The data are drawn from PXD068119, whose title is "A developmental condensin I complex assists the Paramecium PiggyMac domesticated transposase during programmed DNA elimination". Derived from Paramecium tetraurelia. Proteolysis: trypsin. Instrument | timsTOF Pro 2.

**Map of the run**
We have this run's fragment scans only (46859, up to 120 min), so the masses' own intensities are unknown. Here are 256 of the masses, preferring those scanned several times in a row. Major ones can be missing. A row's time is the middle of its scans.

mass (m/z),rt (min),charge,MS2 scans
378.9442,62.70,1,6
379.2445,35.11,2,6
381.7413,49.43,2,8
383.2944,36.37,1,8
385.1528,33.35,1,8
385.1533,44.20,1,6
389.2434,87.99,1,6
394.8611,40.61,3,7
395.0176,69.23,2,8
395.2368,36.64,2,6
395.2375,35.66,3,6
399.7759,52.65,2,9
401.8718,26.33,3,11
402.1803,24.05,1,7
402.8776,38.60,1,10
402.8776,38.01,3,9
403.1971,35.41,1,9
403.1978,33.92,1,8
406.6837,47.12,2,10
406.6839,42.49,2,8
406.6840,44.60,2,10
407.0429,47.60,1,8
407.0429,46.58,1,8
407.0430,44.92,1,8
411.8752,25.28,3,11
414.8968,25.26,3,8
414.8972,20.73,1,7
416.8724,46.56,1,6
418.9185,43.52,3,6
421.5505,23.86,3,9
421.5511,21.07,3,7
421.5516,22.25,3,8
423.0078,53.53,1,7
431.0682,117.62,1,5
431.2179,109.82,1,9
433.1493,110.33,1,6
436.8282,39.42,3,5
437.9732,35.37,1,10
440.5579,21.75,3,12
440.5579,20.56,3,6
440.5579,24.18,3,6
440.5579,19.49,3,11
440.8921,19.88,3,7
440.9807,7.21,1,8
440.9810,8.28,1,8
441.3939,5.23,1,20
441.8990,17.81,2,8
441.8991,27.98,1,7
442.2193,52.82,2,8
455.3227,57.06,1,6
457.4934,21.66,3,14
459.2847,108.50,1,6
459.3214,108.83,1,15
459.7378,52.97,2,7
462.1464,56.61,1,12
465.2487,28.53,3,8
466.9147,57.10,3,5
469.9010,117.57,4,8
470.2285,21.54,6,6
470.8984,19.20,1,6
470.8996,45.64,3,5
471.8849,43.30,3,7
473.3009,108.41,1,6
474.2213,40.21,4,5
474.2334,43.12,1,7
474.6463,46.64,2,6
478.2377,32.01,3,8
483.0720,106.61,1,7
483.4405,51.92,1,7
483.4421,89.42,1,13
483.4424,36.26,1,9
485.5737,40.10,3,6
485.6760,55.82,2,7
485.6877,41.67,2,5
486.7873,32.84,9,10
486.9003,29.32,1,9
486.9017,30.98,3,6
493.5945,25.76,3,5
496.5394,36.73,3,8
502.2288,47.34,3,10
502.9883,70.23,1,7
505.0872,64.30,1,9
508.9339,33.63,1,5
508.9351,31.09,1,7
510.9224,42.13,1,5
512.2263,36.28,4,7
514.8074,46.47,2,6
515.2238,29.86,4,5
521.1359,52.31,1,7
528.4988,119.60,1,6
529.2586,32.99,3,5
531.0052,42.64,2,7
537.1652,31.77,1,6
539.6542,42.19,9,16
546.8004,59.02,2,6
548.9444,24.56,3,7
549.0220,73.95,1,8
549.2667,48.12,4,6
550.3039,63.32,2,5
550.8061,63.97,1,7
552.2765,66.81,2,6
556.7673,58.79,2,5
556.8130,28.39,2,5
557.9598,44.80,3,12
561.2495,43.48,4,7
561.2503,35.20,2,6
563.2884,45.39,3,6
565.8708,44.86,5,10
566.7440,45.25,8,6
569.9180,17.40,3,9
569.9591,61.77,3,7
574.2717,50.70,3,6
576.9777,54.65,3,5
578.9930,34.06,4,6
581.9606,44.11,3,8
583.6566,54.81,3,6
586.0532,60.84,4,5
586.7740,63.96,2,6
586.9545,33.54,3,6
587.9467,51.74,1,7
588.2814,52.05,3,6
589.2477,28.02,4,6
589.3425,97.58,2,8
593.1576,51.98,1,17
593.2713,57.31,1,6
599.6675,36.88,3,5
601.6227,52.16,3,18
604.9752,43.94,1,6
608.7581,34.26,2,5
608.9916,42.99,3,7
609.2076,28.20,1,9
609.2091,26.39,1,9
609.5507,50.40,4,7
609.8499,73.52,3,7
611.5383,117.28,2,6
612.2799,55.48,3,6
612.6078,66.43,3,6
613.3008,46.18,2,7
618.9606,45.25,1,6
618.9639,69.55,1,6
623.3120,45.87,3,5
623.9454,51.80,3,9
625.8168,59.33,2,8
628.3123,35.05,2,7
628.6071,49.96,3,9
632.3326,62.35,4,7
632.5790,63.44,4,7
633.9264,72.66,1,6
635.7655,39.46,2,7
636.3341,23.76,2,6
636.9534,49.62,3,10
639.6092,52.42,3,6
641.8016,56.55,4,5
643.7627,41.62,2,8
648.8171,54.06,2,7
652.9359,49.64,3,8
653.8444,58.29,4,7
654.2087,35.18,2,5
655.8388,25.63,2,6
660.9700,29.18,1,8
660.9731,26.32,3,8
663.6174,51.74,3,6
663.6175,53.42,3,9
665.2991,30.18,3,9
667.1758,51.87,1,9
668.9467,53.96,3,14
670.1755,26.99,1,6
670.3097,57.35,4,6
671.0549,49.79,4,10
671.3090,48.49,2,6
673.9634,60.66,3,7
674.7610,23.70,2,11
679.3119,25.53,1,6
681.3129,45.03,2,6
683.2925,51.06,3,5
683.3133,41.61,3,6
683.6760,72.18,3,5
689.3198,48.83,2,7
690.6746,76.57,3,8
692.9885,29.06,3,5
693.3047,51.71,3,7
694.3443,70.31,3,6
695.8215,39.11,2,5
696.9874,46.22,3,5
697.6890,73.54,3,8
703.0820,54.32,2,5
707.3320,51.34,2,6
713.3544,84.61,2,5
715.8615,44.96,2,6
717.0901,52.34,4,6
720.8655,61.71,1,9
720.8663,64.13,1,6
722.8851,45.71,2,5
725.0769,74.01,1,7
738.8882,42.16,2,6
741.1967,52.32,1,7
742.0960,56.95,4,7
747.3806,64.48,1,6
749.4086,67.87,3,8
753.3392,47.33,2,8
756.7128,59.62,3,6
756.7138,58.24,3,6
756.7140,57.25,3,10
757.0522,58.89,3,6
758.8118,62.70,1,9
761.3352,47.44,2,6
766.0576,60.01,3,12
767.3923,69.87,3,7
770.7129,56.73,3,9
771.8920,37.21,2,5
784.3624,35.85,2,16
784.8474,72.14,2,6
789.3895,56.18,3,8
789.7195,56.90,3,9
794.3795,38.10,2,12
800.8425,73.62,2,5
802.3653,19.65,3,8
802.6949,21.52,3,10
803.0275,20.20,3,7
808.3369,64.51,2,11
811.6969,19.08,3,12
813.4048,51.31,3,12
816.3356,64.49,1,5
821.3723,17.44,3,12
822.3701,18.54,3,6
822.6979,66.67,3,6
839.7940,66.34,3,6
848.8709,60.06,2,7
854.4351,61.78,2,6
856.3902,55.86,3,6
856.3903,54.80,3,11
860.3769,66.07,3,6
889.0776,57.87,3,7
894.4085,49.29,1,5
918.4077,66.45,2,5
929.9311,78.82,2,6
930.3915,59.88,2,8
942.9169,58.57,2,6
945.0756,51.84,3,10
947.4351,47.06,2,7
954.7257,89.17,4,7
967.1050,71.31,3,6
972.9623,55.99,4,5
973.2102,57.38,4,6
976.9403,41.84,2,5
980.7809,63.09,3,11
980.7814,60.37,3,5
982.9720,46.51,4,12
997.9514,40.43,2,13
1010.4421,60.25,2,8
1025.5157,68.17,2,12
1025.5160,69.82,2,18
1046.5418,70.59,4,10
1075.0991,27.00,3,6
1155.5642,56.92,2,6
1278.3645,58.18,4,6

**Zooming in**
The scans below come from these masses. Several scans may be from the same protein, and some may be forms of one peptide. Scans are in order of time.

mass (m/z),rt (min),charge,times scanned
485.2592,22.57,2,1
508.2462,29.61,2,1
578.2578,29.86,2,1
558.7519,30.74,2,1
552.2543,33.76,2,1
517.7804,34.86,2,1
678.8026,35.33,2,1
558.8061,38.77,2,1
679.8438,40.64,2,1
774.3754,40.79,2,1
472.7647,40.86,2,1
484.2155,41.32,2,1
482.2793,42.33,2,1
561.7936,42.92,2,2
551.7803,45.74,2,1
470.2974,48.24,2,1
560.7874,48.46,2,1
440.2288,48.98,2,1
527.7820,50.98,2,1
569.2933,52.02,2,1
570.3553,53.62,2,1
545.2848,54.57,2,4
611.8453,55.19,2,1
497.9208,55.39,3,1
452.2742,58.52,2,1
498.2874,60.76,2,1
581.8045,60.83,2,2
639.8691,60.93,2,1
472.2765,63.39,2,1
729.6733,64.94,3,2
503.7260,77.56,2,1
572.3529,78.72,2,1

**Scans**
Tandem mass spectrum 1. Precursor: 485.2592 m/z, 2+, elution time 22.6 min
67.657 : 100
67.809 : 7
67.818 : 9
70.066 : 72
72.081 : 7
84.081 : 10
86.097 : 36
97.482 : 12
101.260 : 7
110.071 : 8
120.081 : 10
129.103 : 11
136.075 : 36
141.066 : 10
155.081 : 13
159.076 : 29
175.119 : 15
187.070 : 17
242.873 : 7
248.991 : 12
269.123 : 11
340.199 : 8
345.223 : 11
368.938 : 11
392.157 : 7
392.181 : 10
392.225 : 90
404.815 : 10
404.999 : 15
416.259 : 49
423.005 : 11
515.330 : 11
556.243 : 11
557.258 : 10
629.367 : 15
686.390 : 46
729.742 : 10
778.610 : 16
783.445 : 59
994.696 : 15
Shortlist:
- GEPGNVAGIR: confident
Annotation: y(1) = 175.119 | y(3) = 345.223 | y(4) = 416.259 | y(5) = 515.330 | y(6) = 629.367 | y(7) = 686.390 | y(8) = 783.445 | y(8)++ = 392.225 | b(2) = 187.070 | a(2) = 159.076 | internal-PG = 155.081 | internal-PGN = 269.123 | imm. P = 70.066 | imm. V = 72.081 | imm. L/I = 86.097

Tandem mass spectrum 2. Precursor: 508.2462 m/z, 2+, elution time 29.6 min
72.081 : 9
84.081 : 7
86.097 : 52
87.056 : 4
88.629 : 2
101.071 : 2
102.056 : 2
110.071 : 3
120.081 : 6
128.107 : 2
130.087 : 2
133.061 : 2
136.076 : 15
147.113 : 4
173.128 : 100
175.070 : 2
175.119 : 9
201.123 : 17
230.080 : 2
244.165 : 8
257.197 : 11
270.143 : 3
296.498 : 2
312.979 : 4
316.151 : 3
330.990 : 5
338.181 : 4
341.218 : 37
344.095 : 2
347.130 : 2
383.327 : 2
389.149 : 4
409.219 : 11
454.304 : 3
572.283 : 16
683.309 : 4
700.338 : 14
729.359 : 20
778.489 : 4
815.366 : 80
Shortlist:
- SIDQYAYR: confident
Annotation: y(1) = 175.119 | y(2) = 338.181 | y(3) = 409.219 | y(4) = 572.283 | y(5) = 700.338 | y(6) = 815.366 | b(2) = 201.123 | b(3) = 316.151 | y(5)-NH3 = 683.309 | a(2) = 173.128 | imm. L/I = 86.097 | imm. Q = 101.071 | imm. Y = 136.076

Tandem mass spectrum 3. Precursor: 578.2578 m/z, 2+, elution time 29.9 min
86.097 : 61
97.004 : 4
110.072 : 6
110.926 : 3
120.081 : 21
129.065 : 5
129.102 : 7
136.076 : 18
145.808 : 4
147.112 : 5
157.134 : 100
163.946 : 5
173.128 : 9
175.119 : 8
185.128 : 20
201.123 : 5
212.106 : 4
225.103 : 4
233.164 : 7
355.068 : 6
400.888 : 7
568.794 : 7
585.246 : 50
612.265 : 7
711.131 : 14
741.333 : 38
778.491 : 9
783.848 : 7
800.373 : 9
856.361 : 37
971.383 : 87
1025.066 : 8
Shortlist:
- AIDDGVSC[+57.0215]YR: confident
Annotation: y(1) = 175.119 | y(4) = 585.246 | y(6) = 741.333 | y(7) = 856.361 | y(8) = 971.383 | b(2) = 185.128 | a(2) = 157.134 | imm. L/I = 86.097 | imm. Y = 136.076

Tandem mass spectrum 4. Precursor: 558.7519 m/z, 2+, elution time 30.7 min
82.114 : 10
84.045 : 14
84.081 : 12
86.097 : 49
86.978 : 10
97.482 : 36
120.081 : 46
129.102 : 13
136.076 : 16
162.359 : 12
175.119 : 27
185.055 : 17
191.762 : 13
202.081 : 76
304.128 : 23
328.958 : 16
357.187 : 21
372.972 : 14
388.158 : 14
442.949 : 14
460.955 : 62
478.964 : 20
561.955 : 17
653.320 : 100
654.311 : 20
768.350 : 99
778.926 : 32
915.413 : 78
Shortlist:
- SNFDSEYVR: probable
Annotation: y(1) = 175.119 | y(5) = 653.320 | y(6) = 768.350 | y(7) = 915.413 | b(2) = 202.081 | b(2)-NH3 = 185.055 | imm. E-H2O = 84.045 | imm. F = 120.081 | imm. Y = 136.076

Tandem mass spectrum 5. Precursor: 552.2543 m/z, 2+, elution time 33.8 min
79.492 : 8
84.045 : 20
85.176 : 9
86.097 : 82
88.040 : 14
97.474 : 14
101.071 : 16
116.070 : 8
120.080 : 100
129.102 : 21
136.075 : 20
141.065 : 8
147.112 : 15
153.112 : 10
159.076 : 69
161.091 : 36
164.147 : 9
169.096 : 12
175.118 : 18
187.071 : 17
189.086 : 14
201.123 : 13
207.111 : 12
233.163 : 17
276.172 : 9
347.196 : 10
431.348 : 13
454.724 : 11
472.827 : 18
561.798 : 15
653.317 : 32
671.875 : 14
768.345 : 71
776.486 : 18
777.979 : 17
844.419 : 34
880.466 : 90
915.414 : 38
Shortlist:
- TSFDSEYVR: confident
Annotation: y(1) = 175.118 | y(5) = 653.317 | y(6) = 768.345 | y(7) = 915.414 | b(2) = 189.086 | a(2) = 161.091 | imm. E-H2O = 84.045 | imm. D = 88.040 | imm. F = 120.080 | imm. Y = 136.075

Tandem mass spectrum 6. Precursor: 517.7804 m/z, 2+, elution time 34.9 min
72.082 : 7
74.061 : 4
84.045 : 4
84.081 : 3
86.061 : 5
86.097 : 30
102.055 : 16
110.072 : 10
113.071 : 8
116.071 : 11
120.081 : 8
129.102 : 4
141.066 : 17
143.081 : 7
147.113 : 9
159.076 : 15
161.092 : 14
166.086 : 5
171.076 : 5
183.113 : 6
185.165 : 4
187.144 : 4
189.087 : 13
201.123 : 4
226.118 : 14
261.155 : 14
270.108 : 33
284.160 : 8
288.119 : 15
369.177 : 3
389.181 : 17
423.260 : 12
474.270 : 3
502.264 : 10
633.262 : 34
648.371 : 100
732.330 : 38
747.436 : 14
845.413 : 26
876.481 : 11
Shortlist:
- GTEVPQYLK: confident
Annotation: y(1) = 147.113 | y(3) = 423.260 | y(5) = 648.371 | y(6) = 747.436 | y(7) = 876.481 | b(2) = 159.076 | b(3) = 288.119 | y(1)-H2O = 129.102 | b(2)-H2O = 141.066 | b(3)-H2O = 270.108 | b(4)-H2O = 369.177 | internal-PQ = 226.118 | internal-PQY = 389.181 | internal-PQYL = 502.264 | imm. V = 72.082 | imm. T = 74.061 | imm. E-H2O = 84.045 | imm. K-NH3 = 84.081 | imm. L/I = 86.097 | imm. E = 102.055

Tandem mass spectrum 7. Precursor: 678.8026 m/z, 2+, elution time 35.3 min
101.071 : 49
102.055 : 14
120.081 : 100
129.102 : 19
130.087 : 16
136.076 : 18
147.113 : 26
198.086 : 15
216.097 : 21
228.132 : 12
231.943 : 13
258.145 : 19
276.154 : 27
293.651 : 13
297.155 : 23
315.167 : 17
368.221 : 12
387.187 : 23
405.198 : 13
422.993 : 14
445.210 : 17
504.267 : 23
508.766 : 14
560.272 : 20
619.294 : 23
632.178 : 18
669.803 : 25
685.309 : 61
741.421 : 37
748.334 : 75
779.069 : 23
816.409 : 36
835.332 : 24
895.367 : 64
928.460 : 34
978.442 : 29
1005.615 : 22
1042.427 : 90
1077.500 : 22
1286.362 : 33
Shortlist:
- QSVFM[+15.9949]EDVEEK: confident
Annotation: y(1) = 147.113 | y(2) = 276.154 | y(3) = 405.198 | y(4) = 504.267 | y(5) = 619.294 | y(6) = 748.334 | y(7) = 895.367 | y(8) = 1042.427 | b(2) = 216.097 | b(3) = 315.167 | y(1)-H2O = 129.102 | y(1)-NH3 = 130.087 | y(2)-H2O = 258.145 | y(3)-H2O = 387.187 | y(8)-CH4SO = 978.442 | b(2)-H2O = 198.086 | b(3)-H2O = 297.155 | b(4)-NH3 = 445.210 | b(7)-H2O = 835.332 | a(1) = 101.071 | prec-H2O++ = 669.803 | imm. E = 102.055 | imm. F = 120.081

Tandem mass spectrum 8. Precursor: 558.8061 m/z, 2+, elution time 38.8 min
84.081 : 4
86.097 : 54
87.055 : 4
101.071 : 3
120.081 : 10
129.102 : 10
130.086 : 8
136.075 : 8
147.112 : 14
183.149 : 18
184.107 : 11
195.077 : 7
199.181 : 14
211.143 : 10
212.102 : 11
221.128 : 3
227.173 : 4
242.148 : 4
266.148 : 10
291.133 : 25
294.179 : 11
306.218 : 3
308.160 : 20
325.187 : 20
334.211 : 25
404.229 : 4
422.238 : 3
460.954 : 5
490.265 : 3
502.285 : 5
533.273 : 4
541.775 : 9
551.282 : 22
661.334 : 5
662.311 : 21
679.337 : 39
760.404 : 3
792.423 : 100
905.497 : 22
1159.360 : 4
Shortlist:
- NPIIQEQFK: confident
Annotation: y(1) = 147.112 | y(2) = 294.179 | y(3) = 422.238 | y(4) = 551.282 | y(5) = 679.337 | y(6) = 792.423 | y(7) = 905.497 | b(2) = 212.102 | b(3) = 325.187 | y(1)-H2O = 129.102 | y(1)-NH3 = 130.086 | y(3)-H2O = 404.229 | y(4)-H2O = 533.273 | y(5)-H2O = 661.334 | y(5)-NH3 = 662.311 | b(2)-NH3 = 195.077 | b(3)-NH3 = 308.160 | a(1) = 87.055 | a(2) = 184.107 | internal-PI-CO = 183.149 | internal-II-CO = 199.181 | internal-PI = 211.143 | internal-II = 227.173 | internal-IQ = 242.148 | imm. K-NH3 = 84.081 | imm. L/I = 86.097 | imm. Q = 101.071 | imm. F = 120.081

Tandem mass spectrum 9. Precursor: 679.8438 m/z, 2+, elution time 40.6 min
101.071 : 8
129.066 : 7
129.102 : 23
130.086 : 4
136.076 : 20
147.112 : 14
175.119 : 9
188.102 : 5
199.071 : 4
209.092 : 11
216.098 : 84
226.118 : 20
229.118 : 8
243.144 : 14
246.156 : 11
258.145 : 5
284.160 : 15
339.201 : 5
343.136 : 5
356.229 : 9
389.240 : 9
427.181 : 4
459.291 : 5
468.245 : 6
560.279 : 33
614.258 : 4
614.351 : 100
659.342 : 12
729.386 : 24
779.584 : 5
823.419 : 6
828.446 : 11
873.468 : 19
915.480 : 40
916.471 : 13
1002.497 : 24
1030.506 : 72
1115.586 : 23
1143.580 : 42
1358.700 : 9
Shortlist:
- TNLDSVDPQLEK: confident
Annotation: y(1) = 147.112 | y(3) = 389.240 | y(5) = 614.351 | y(7) = 828.446 | y(8) = 915.480 | y(9) = 1030.506 | y(10) = 1143.580 | b(2) = 216.098 | y(1)-H2O = 129.102 | y(1)-NH3 = 130.086 | y(2)-H2O = 258.145 | b(2)-NH3 = 199.071 | b(4)-NH3 = 427.181 | a(2) = 188.102 | internal-PQ = 226.118 | internal-LD = 229.118 | internal-PQL = 339.201 | internal-PQLE = 468.245 | imm. Q = 101.071

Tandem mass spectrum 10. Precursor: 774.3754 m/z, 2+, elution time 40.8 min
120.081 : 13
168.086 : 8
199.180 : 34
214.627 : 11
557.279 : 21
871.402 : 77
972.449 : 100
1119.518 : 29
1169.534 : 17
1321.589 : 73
Shortlist:
- ILDSFTGEQGGGNPR: probable
Annotation: y(6) = 557.279 | y(9) = 871.402 | y(10) = 972.449 | y(11) = 1119.518 | y(13) = 1321.589 | a(2) = 199.180 | imm. F = 120.081

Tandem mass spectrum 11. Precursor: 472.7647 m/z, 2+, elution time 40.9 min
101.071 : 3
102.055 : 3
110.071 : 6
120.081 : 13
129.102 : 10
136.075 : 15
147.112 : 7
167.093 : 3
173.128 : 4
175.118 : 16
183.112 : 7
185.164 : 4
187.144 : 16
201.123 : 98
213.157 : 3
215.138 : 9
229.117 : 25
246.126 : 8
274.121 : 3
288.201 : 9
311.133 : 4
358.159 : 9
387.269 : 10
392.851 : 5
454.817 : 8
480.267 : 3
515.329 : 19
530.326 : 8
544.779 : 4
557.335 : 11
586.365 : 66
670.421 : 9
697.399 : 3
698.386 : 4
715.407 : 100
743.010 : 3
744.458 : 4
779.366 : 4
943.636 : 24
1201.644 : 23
Shortlist:
- DLEAQVIR as its M+1 isotope: confident
Annotation: y(1) = 175.118 | y(2) = 288.201 | y(3) = 387.269 | y(4) = 515.329 | y(5) = 586.365 | y(6) = 715.407 | b(2) = 229.117 | b(3) = 358.159 | y(6)-H2O = 697.399 | y(6)-NH3 = 698.386 | a(2) = 201.123 | internal-VI-CO = 185.164 | internal-VI = 213.157 | imm. Q = 101.071 | imm. E = 102.055

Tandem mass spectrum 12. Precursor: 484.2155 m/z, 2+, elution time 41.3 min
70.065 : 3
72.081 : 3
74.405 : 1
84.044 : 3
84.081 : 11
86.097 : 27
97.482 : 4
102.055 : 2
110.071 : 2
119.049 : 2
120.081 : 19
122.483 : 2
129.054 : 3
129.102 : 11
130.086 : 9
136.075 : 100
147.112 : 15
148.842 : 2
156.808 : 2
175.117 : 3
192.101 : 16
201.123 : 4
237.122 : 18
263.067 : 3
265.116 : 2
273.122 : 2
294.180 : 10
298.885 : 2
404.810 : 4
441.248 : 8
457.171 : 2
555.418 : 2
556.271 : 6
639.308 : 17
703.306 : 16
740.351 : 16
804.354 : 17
Shortlist:
- YTM[+15.9949]DFFK: confident
Annotation: y(1) = 147.112 | y(2) = 294.180 | y(3) = 441.248 | y(4) = 556.271 | y(5) = 703.306 | y(6) = 804.354 | b(2) = 265.116 | y(1)-H2O = 129.102 | y(1)-NH3 = 130.086 | y(5)-CH4SO = 639.308 | a(2) = 237.122 | internal-M[+15.9949]D = 263.067 | imm. K-NH3 = 84.081 | imm. F = 120.081 | imm. Y = 136.075

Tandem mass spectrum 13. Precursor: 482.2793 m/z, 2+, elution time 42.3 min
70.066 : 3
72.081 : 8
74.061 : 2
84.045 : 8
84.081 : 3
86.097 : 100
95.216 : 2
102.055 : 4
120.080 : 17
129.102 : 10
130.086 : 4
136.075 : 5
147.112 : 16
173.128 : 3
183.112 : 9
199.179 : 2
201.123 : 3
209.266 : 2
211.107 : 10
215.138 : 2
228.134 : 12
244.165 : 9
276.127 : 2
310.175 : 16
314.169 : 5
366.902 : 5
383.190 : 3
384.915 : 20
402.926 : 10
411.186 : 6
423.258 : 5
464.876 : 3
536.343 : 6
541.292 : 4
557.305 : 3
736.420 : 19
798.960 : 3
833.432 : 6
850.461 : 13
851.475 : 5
Shortlist:
- LNAEILYK: confident
Annotation: y(1) = 147.112 | y(2) = 310.175 | y(3) = 423.258 | y(4) = 536.343 | y(6) = 736.420 | y(7) = 850.461 | b(2) = 228.134 | b(5) = 541.292 | y(1)-H2O = 129.102 | y(1)-NH3 = 130.086 | y(7)-NH3 = 833.432 | b(2)-NH3 = 211.107 | b(4)-NH3 = 411.186 | internal-AEI = 314.169 | imm. E-H2O = 84.045 | imm. K-NH3 = 84.081 | imm. L/I = 86.097 | imm. E = 102.055 | imm. Y = 136.075

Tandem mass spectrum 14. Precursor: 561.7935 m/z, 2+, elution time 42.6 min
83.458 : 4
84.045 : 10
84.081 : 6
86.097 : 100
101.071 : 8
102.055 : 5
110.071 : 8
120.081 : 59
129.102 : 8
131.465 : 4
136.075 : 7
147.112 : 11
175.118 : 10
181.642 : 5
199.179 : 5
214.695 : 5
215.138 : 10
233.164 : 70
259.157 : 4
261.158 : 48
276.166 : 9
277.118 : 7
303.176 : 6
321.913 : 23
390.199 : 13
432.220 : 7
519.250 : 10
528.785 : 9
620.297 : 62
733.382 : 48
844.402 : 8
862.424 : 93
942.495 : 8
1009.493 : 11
Shortlist:
- LFEITSEQR: confident
Annotation: y(1) = 175.118 | y(2) = 303.176 | y(3) = 432.220 | y(4) = 519.250 | y(5) = 620.297 | y(6) = 733.382 | y(7) = 862.424 | y(8) = 1009.493 | b(2) = 261.158 | b(3) = 390.199 | a(2) = 233.164 | internal-IT = 215.138 | internal-FE = 277.118 | imm. E-H2O = 84.045 | imm. L/I = 86.097 | imm. Q = 101.071 | imm. E = 102.055 | imm. F = 120.081

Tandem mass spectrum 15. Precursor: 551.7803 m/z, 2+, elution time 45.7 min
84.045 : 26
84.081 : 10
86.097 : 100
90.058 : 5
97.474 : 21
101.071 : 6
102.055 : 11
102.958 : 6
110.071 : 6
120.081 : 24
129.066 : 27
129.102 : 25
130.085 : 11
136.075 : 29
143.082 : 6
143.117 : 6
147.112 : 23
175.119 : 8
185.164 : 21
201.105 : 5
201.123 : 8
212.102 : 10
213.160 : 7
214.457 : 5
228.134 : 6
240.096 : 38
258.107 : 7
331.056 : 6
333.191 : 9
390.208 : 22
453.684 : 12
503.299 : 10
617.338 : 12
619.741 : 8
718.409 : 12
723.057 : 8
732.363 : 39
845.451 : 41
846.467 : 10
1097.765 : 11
Shortlist:
- EQLDNIGWK: confident
Annotation: y(1) = 147.112 | y(2) = 333.191 | y(3) = 390.208 | y(4) = 503.299 | y(5) = 617.338 | y(6) = 732.363 | y(7) = 845.451 | b(2) = 258.107 | y(1)-H2O = 129.102 | y(1)-NH3 = 130.085 | b(2)-H2O = 240.096 | a(1) = 102.055 | internal-NI = 228.134 | imm. E-H2O = 84.045 | imm. K-NH3 = 84.081 | imm. L/I = 86.097 | imm. Q = 101.071

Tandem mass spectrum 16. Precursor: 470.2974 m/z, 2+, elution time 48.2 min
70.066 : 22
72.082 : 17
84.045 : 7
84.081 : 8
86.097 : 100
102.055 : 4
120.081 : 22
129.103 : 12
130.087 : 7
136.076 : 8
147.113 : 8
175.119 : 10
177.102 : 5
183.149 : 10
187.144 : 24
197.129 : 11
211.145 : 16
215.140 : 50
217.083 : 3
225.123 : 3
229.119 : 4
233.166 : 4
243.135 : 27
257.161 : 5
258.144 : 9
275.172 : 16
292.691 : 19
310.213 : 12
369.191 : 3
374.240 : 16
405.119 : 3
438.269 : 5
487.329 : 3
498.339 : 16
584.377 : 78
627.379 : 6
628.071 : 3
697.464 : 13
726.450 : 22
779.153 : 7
Shortlist:
- EIIPLVQK: confident
Annotation: y(1) = 147.113 | y(2) = 275.172 | y(3) = 374.240 | y(4) = 487.329 | y(5) = 584.377 | y(5)++ = 292.691 | y(6) = 697.464 | b(2) = 243.135 | y(1)-H2O = 129.103 | y(1)-NH3 = 130.087 | y(2)-H2O = 257.161 | y(2)-NH3 = 258.144 | b(2)-H2O = 225.123 | a(1) = 102.055 | a(2) = 215.140 | internal-IP-CO = 183.149 | internal-IP = 211.145 | internal-PLV = 310.213 | internal-PLVQ = 438.269 | imm. P = 70.066 | imm. V = 72.082 | imm. E-H2O = 84.045 | imm. K-NH3 = 84.081 | imm. L/I = 86.097

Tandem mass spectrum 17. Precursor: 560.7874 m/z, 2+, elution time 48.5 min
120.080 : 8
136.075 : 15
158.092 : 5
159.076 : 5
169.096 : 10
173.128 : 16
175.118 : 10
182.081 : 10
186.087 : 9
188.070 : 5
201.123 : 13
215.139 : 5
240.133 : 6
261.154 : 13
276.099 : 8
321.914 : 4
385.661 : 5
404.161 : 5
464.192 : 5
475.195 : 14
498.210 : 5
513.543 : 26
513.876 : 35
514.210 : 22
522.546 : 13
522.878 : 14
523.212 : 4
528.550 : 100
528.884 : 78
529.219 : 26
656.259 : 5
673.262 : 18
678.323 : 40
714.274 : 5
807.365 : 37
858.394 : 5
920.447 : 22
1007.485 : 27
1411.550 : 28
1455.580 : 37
Shortlist:
- LSLETLC[+57.0215]ER: confident
Annotation: y(1) = 175.118 | y(3) = 464.192 | y(5) = 678.323 | y(6) = 807.365 | y(7) = 920.447 | y(8) = 1007.485 | b(2) = 201.123 | y(1)-NH3 = 158.092 | a(2) = 173.128

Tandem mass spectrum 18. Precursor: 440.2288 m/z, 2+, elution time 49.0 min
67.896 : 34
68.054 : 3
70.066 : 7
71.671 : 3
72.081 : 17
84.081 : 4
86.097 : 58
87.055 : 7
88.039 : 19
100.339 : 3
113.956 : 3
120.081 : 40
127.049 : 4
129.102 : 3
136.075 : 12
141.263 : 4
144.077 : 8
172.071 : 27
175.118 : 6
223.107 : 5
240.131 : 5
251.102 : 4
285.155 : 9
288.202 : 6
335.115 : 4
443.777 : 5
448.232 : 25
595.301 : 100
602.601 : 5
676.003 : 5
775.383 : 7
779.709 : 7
Shortlist:
- NGLFC[+57.0215]LR: confident
Annotation: y(1) = 175.118 | y(2) = 288.202 | y(3) = 448.232 | y(4) = 595.301 | b(2) = 172.071 | b(3) = 285.155 | a(1) = 87.055 | a(2) = 144.077 | imm. L/I = 86.097 | imm. F = 120.081

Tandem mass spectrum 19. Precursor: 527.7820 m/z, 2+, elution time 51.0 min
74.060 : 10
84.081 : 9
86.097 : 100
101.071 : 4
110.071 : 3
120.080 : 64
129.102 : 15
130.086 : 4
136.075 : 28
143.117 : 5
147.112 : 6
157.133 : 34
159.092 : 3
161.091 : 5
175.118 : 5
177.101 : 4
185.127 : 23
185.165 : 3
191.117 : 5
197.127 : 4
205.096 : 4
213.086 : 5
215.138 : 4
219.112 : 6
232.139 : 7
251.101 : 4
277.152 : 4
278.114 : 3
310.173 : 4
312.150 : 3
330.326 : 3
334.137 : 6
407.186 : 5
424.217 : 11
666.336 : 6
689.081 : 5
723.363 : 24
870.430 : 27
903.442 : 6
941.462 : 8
Shortlist:
- LAFGEINYK: confident
Annotation: y(1) = 147.112 | y(2) = 310.173 | y(3) = 424.217 | y(5) = 666.336 | y(6) = 723.363 | y(7) = 870.430 | y(8) = 941.462 | b(2) = 185.127 | y(1)-H2O = 129.102 | y(1)-NH3 = 130.086 | y(3)-NH3 = 407.186 | a(2) = 157.133 | internal-FG-CO = 177.101 | internal-AF-CO = 191.117 | internal-FG = 205.096 | internal-AF = 219.112 | internal-NY = 278.114 | internal-FGE = 334.137 | imm. K-NH3 = 84.081 | imm. L/I = 86.097 | imm. F = 120.080 | imm. Y = 136.075

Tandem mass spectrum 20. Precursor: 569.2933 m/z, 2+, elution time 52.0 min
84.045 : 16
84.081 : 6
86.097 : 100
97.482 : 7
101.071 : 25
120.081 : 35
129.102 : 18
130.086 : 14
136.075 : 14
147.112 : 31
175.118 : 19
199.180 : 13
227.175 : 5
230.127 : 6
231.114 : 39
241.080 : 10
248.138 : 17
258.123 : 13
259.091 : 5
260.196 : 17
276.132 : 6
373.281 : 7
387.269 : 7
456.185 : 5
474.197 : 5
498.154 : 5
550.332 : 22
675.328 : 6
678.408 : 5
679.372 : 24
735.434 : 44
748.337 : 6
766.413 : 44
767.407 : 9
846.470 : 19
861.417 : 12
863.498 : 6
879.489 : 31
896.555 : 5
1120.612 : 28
Shortlist:
- EELSEYLVR: confident
Annotation: y(1) = 175.118 | y(3) = 387.269 | y(4) = 550.332 | y(5) = 679.372 | y(6) = 766.413 | y(7) = 879.489 | b(2) = 259.091 | b(2)-H2O = 241.080 | imm. E-H2O = 84.045 | imm. L/I = 86.097 | imm. Y = 136.075

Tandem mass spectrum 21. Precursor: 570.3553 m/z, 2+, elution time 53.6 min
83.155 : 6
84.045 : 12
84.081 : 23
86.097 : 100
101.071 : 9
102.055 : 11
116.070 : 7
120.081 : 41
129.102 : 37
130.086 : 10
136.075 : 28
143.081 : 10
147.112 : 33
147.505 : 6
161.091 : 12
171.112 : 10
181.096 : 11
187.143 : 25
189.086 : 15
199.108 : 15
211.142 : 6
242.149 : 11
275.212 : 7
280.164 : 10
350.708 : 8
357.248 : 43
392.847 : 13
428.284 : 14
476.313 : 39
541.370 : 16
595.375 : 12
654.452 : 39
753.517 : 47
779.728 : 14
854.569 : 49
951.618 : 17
Shortlist:
- STPTVILAPIK: confident
Annotation: y(1) = 147.112 | y(3) = 357.248 | y(4) = 428.284 | y(5) = 541.370 | y(6) = 654.452 | y(7) = 753.517 | y(8) = 854.569 | y(9) = 951.618 | y(9)++ = 476.313 | b(2) = 189.086 | y(1)-H2O = 129.102 | y(1)-NH3 = 130.086 | a(2) = 161.091 | internal-TP-CO = 171.112 | internal-TP-H2O = 181.096 | internal-TP = 199.108 | internal-PI = 211.142 | internal-PTVILA = 595.375 | imm. K-NH3 = 84.081 | imm. L/I = 86.097

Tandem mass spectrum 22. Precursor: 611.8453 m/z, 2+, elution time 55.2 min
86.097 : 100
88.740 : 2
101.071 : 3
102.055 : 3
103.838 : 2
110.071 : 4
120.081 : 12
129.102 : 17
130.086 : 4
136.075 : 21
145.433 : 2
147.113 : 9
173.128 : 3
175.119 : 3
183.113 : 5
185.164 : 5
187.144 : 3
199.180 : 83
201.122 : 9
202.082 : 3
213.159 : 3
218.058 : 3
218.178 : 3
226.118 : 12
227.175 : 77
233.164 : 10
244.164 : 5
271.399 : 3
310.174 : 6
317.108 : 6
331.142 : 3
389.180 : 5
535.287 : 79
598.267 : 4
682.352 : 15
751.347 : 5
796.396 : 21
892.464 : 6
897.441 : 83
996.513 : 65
Shortlist:
- LLVTNFPQYK: confident
Annotation: y(1) = 147.113 | y(2) = 310.174 | y(4) = 535.287 | y(5) = 682.352 | y(6) = 796.396 | y(7) = 897.441 | y(8) = 996.513 | b(2) = 227.175 | y(1)-H2O = 129.102 | y(1)-NH3 = 130.086 | a(2) = 199.180 | internal-VT-CO = 173.128 | internal-VT-H2O = 183.113 | internal-LV-CO = 185.164 | internal-VT = 201.122 | internal-LV = 213.159 | internal-PQ = 226.118 | internal-PQY = 389.180 | imm. L/I = 86.097 | imm. Q = 101.071 | imm. F = 120.081 | imm. Y = 136.075

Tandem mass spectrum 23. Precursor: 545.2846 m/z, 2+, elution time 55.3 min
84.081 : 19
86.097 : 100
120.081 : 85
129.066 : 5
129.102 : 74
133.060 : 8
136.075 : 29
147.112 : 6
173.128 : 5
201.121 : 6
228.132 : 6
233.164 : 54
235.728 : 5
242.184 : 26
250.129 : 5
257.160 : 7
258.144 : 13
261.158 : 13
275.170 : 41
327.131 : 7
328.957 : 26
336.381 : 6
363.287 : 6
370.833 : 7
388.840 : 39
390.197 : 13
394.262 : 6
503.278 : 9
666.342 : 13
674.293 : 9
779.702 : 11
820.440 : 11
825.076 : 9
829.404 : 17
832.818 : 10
Shortlist:
- FIYLEYNK: possible
Annotation: y(1) = 147.112 | b(2) = 261.158 | b(5) = 666.342 | b(6) = 829.404 | y(1)-H2O = 129.102 | a(2) = 233.164 | imm. K-NH3 = 84.081 | imm. L/I = 86.097 | imm. F = 120.081 | imm. Y = 136.075

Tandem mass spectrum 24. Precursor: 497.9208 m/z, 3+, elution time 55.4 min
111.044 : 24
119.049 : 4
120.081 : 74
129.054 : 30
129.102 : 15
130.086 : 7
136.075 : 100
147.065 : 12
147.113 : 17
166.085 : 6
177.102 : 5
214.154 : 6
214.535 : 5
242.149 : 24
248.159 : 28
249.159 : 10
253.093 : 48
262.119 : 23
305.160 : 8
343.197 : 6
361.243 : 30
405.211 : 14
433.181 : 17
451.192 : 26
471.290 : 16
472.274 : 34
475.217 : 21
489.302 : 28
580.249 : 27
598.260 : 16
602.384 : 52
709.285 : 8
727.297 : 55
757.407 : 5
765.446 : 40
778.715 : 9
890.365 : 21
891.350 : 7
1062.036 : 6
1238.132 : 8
Shortlist:
- DHPTFEYLQLTK: confident
Annotation: y(1) = 147.113 | y(2) = 248.159 | y(3) = 361.243 | y(4) = 489.302 | y(5) = 602.384 | y(6) = 765.446 | b(2) = 253.093 | b(4) = 451.192 | b(5) = 598.260 | b(6) = 727.297 | b(7) = 890.365 | y(1)-H2O = 129.102 | y(1)-NH3 = 130.086 | y(4)-H2O = 471.290 | y(4)-NH3 = 472.274 | b(4)-H2O = 433.181 | b(5)-H2O = 580.249 | b(6)-H2O = 709.285 | internal-LQ-CO = 214.154 | internal-LQ = 242.149 | internal-QLT = 343.197 | internal-YLQ = 405.211 | internal-PTFE = 475.217 | imm. F = 120.081 | imm. Y = 136.075

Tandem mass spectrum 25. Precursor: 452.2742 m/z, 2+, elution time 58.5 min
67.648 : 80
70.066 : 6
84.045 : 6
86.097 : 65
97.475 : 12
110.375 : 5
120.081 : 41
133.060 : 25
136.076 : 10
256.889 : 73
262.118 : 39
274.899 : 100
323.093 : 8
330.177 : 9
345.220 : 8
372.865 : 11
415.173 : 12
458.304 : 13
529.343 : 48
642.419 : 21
Shortlist:
- FNIAIIGR: confident
Annotation: y(3) = 345.220 | y(4) = 458.304 | y(5) = 529.343 | y(6) = 642.419 | b(2) = 262.118 | imm. L/I = 86.097 | imm. F = 120.081

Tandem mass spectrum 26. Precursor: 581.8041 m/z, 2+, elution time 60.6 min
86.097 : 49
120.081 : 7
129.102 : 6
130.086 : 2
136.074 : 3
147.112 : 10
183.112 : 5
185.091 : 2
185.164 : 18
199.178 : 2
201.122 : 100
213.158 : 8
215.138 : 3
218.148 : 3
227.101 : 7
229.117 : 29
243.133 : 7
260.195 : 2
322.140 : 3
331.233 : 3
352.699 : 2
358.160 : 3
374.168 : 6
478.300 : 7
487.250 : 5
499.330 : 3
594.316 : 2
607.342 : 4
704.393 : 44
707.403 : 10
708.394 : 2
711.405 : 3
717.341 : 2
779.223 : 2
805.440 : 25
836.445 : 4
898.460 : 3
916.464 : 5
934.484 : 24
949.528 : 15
Shortlist:
- DLETPEFLAK: confident
Annotation: y(1) = 147.112 | y(2) = 218.148 | y(3) = 331.233 | y(4) = 478.300 | y(5) = 607.342 | y(6) = 704.393 | y(6)++ = 352.699 | y(7) = 805.440 | y(8) = 934.484 | b(2) = 229.117 | b(3) = 358.160 | y(1)-H2O = 129.102 | y(1)-NH3 = 130.086 | y(8)-H2O = 916.464 | a(2) = 201.122 | internal-LE-CO = 215.138 | internal-PE = 227.101 | internal-LE = 243.133 | internal-PEF = 374.168 | internal-PEFL = 487.250 | imm. L/I = 86.097 | imm. F = 120.081

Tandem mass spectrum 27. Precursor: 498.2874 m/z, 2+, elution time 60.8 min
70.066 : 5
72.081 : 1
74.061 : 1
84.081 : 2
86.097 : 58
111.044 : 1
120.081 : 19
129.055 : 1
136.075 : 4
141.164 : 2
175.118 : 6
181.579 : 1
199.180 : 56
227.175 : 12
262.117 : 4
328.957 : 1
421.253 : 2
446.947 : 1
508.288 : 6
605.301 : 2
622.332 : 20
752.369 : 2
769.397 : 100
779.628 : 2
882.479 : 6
Shortlist:
- LIFNSFVR: confident
Annotation: y(1) = 175.118 | y(3) = 421.253 | y(4) = 508.288 | y(5) = 622.332 | y(6) = 769.397 | y(7) = 882.479 | b(2) = 227.175 | y(5)-NH3 = 605.301 | y(6)-NH3 = 752.369 | a(2) = 199.180 | internal-FN = 262.117 | imm. V = 72.081 | imm. L/I = 86.097 | imm. F = 120.081

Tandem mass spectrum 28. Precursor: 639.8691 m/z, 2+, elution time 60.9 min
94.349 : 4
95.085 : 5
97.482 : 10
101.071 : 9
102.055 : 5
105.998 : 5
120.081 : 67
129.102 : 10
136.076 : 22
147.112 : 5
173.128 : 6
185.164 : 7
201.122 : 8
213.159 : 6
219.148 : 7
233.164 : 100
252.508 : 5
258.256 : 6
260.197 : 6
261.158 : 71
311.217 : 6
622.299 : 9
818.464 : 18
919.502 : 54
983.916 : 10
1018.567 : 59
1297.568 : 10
Shortlist:
- IFVTSDAATILK: probable
Annotation: y(1) = 147.112 | y(2) = 260.197 | y(8) = 818.464 | y(9) = 919.502 | y(10) = 1018.567 | b(2) = 261.158 | y(1)-H2O = 129.102 | a(2) = 233.164 | internal-VT-CO = 173.128 | internal-VT = 201.122 | imm. F = 120.081

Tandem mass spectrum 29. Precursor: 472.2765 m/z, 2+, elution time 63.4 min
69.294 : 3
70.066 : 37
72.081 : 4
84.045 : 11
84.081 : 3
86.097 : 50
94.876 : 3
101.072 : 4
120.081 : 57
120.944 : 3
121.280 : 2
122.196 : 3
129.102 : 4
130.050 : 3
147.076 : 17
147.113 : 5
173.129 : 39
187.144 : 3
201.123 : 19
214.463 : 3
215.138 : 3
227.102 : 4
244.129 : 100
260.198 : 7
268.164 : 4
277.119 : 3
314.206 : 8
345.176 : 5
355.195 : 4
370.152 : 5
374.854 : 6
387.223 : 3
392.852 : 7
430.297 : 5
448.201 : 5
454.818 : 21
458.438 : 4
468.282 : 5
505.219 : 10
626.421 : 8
Shortlist:
- SLIATITPQ: probable
Annotation: y(1) = 147.076 | y(2) = 244.129 | y(3) = 345.176 | b(2) = 201.123 | b(3) = 314.206 | y(1)-NH3 = 130.050 | y(2)-NH3 = 227.102 | b(5)-H2O = 468.282 | a(2) = 173.129 | internal-TI-CO = 187.144 | internal-TI = 215.138 | internal-ATIT = 387.223 | imm. P = 70.066 | imm. Q-NH3 = 84.045 | imm. L/I = 86.097 | imm. Q = 101.072

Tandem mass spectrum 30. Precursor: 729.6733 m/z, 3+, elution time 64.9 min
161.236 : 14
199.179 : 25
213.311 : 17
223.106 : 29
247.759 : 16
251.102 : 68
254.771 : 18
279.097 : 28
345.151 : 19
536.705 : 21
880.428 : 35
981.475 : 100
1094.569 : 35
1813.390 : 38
Shortlist: unidentified

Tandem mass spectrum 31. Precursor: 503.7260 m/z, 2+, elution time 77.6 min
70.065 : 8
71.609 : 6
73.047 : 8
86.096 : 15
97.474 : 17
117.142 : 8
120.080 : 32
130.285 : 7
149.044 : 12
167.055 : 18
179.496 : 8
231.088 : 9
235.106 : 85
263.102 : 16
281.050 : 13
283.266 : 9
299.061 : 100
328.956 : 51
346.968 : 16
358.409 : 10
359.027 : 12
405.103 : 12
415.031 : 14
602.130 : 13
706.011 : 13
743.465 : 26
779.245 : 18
Shortlist: no reliable match

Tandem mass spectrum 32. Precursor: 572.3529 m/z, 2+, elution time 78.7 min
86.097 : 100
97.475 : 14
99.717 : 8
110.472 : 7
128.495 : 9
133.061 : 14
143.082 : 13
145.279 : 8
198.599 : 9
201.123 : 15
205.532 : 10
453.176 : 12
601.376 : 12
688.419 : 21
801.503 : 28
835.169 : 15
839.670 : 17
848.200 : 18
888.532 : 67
Shortlist:
- AAISLLDSIIK: probable
Annotation: y(6) = 688.419 | y(7) = 801.503 | y(8) = 888.532 | b(2) = 143.082 | internal-IS = 201.123 | imm. L/I = 86.097

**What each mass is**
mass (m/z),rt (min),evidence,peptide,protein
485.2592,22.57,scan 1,GEPGNVAGIR,Profilin (A0BH00)
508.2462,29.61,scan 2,SIDQYAYR,T-complex protein 1 subunit alpha (A0CPQ0)
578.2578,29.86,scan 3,AIDDGVSC[+57.0215]YR,T-complex protein 1 subunit alpha (A0CPQ0)
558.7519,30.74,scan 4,SNFDSEYVR,a variant or close relative of T-complex protein 1 subunit alpha (A0CPQ0)
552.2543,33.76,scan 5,TSFDSEYVR,T-complex protein 1 subunit alpha (A0CPQ0)
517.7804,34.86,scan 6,GTEVPQYLK,Uncharacterized protein (A0BUV0)
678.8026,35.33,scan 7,QSVFM[+15.9949]EDVEEK,Condensin complex subunit 1 C-terminal domain-containing protein (A0DAQ5)
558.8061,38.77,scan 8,NPIIQEQFK,Condensin complex subunit 1 C-terminal domain-containing protein (A0DAQ5)
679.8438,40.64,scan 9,TNLDSVDPQLEK,Condensin complex subunit 1 C-terminal domain-containing protein (A0DAQ5)
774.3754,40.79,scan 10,ILDSFTGEQGGGNPR,Outer arm dynein beta heavy chain (Q94709)
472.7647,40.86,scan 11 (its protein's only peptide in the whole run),DLEAQVIR as its M+1 isotope,FACT complex subunit (A0E089) (rests on one peptide)
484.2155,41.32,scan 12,YTM[+15.9949]DFFK,FACT complex subunit SSRP1 (A0DSI1)
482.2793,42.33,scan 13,LNAEILYK,Condensin complex subunit 1 C-terminal domain-containing protein (A0DAQ5)
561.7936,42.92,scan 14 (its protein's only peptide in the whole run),LFEITSEQR,CRAL-TRIO domain-containing protein (A0E0A2) (rests on one peptide)
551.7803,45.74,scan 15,EQLDNIGWK,FACT complex subunit SSRP1 (A0DSI1)
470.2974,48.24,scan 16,EIIPLVQK,Condensin complex subunit 1 C-terminal domain-containing protein (A0DAQ5)
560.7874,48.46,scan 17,LSLETLC[+57.0215]ER,"Chromosome undetermined scaffold_134, whole genome shotgun sequence (A0BXI2)"
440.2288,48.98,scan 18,NGLFC[+57.0215]LR,FACT complex subunit SSRP1 (A0DSI1)
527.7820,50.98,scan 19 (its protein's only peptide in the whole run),LAFGEINYK,N-acetyltransferase domain-containing protein (A0BJ51) (rests on one peptide)
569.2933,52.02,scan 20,EELSEYLVR,"Chromosome undetermined scaffold_134, whole genome shotgun sequence (A0BXI2)"
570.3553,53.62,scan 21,STPTVILAPIK,H-type lectin domain-containing protein (A0DFP4)
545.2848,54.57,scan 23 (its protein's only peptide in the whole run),FIYLEYNK (uncertain),"Uncharacterized protein (A0BFS7), if the peptide is right (rests on one peptide)"
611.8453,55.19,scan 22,LLVTNFPQYK,Condensin complex subunit 1 C-terminal domain-containing protein (A0DAQ5)
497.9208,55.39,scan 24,DHPTFEYLQLTK,Uncharacterized protein (A0BUV0)
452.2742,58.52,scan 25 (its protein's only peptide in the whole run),FNIAIIGR,Steroid dehydrogenase (A0E302) (rests on one peptide)
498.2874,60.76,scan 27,LIFNSFVR,Condensin complex subunit 1 C-terminal domain-containing protein (A0DAQ5)
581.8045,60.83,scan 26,DLETPEFLAK,Uncharacterized protein (A0BUV0)
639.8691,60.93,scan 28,IFVTSDAATILK,T-complex protein 1 subunit alpha (A0CPQ0)
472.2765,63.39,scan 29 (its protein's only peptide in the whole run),SLIATITPQ,Uncharacterized protein (A0CGB5) (rests on one peptide)
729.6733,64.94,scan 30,not assigned,-
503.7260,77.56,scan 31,not assigned,-
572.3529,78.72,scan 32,AAISLLDSIIK,Condensin complex subunit 1 C-terminal domain-containing protein (A0DAQ5)

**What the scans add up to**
- Scans 2, 3, 4, 5 and 28: 5 peptides of T-complex protein 1 subunit alpha (GSPATT00009159001, A0CPQ0) or of its close relatives.
- Scans 6, 24 and 26: 3 peptides of Uncharacterized protein (GSPATT00005563001, A0BUV0). These scans cover residues 37-46 and 367-387 of its 425 residues.
- Scans 7, 8, 9, 13, 16, 22, 27 and 32: 8 peptides of Condensin complex subunit 1 C-terminal domain-containing protein (GSPATT00015029001, A0DAQ5). These scans cover residues 285-295, 330-337, 352-362, 501-508, 916-923, 996-1005, 1010-1018 and 1056-1067 of its 1120 residues.
- Scans 12, 15 and 18: 3 peptides of FACT complex subunit SSRP1 (GSPATT00019702001, A0DSI1). These scans cover residues 131-137, 209-217 and 253-259 of its 410 residues.
- Scans 17 and 20: 2 peptides of Chromosome undetermined scaffold_134, whole genome shotgun sequence (GSPATT00033102001, A0BXI2). These scans cover residues 54-71 of its 102 residues.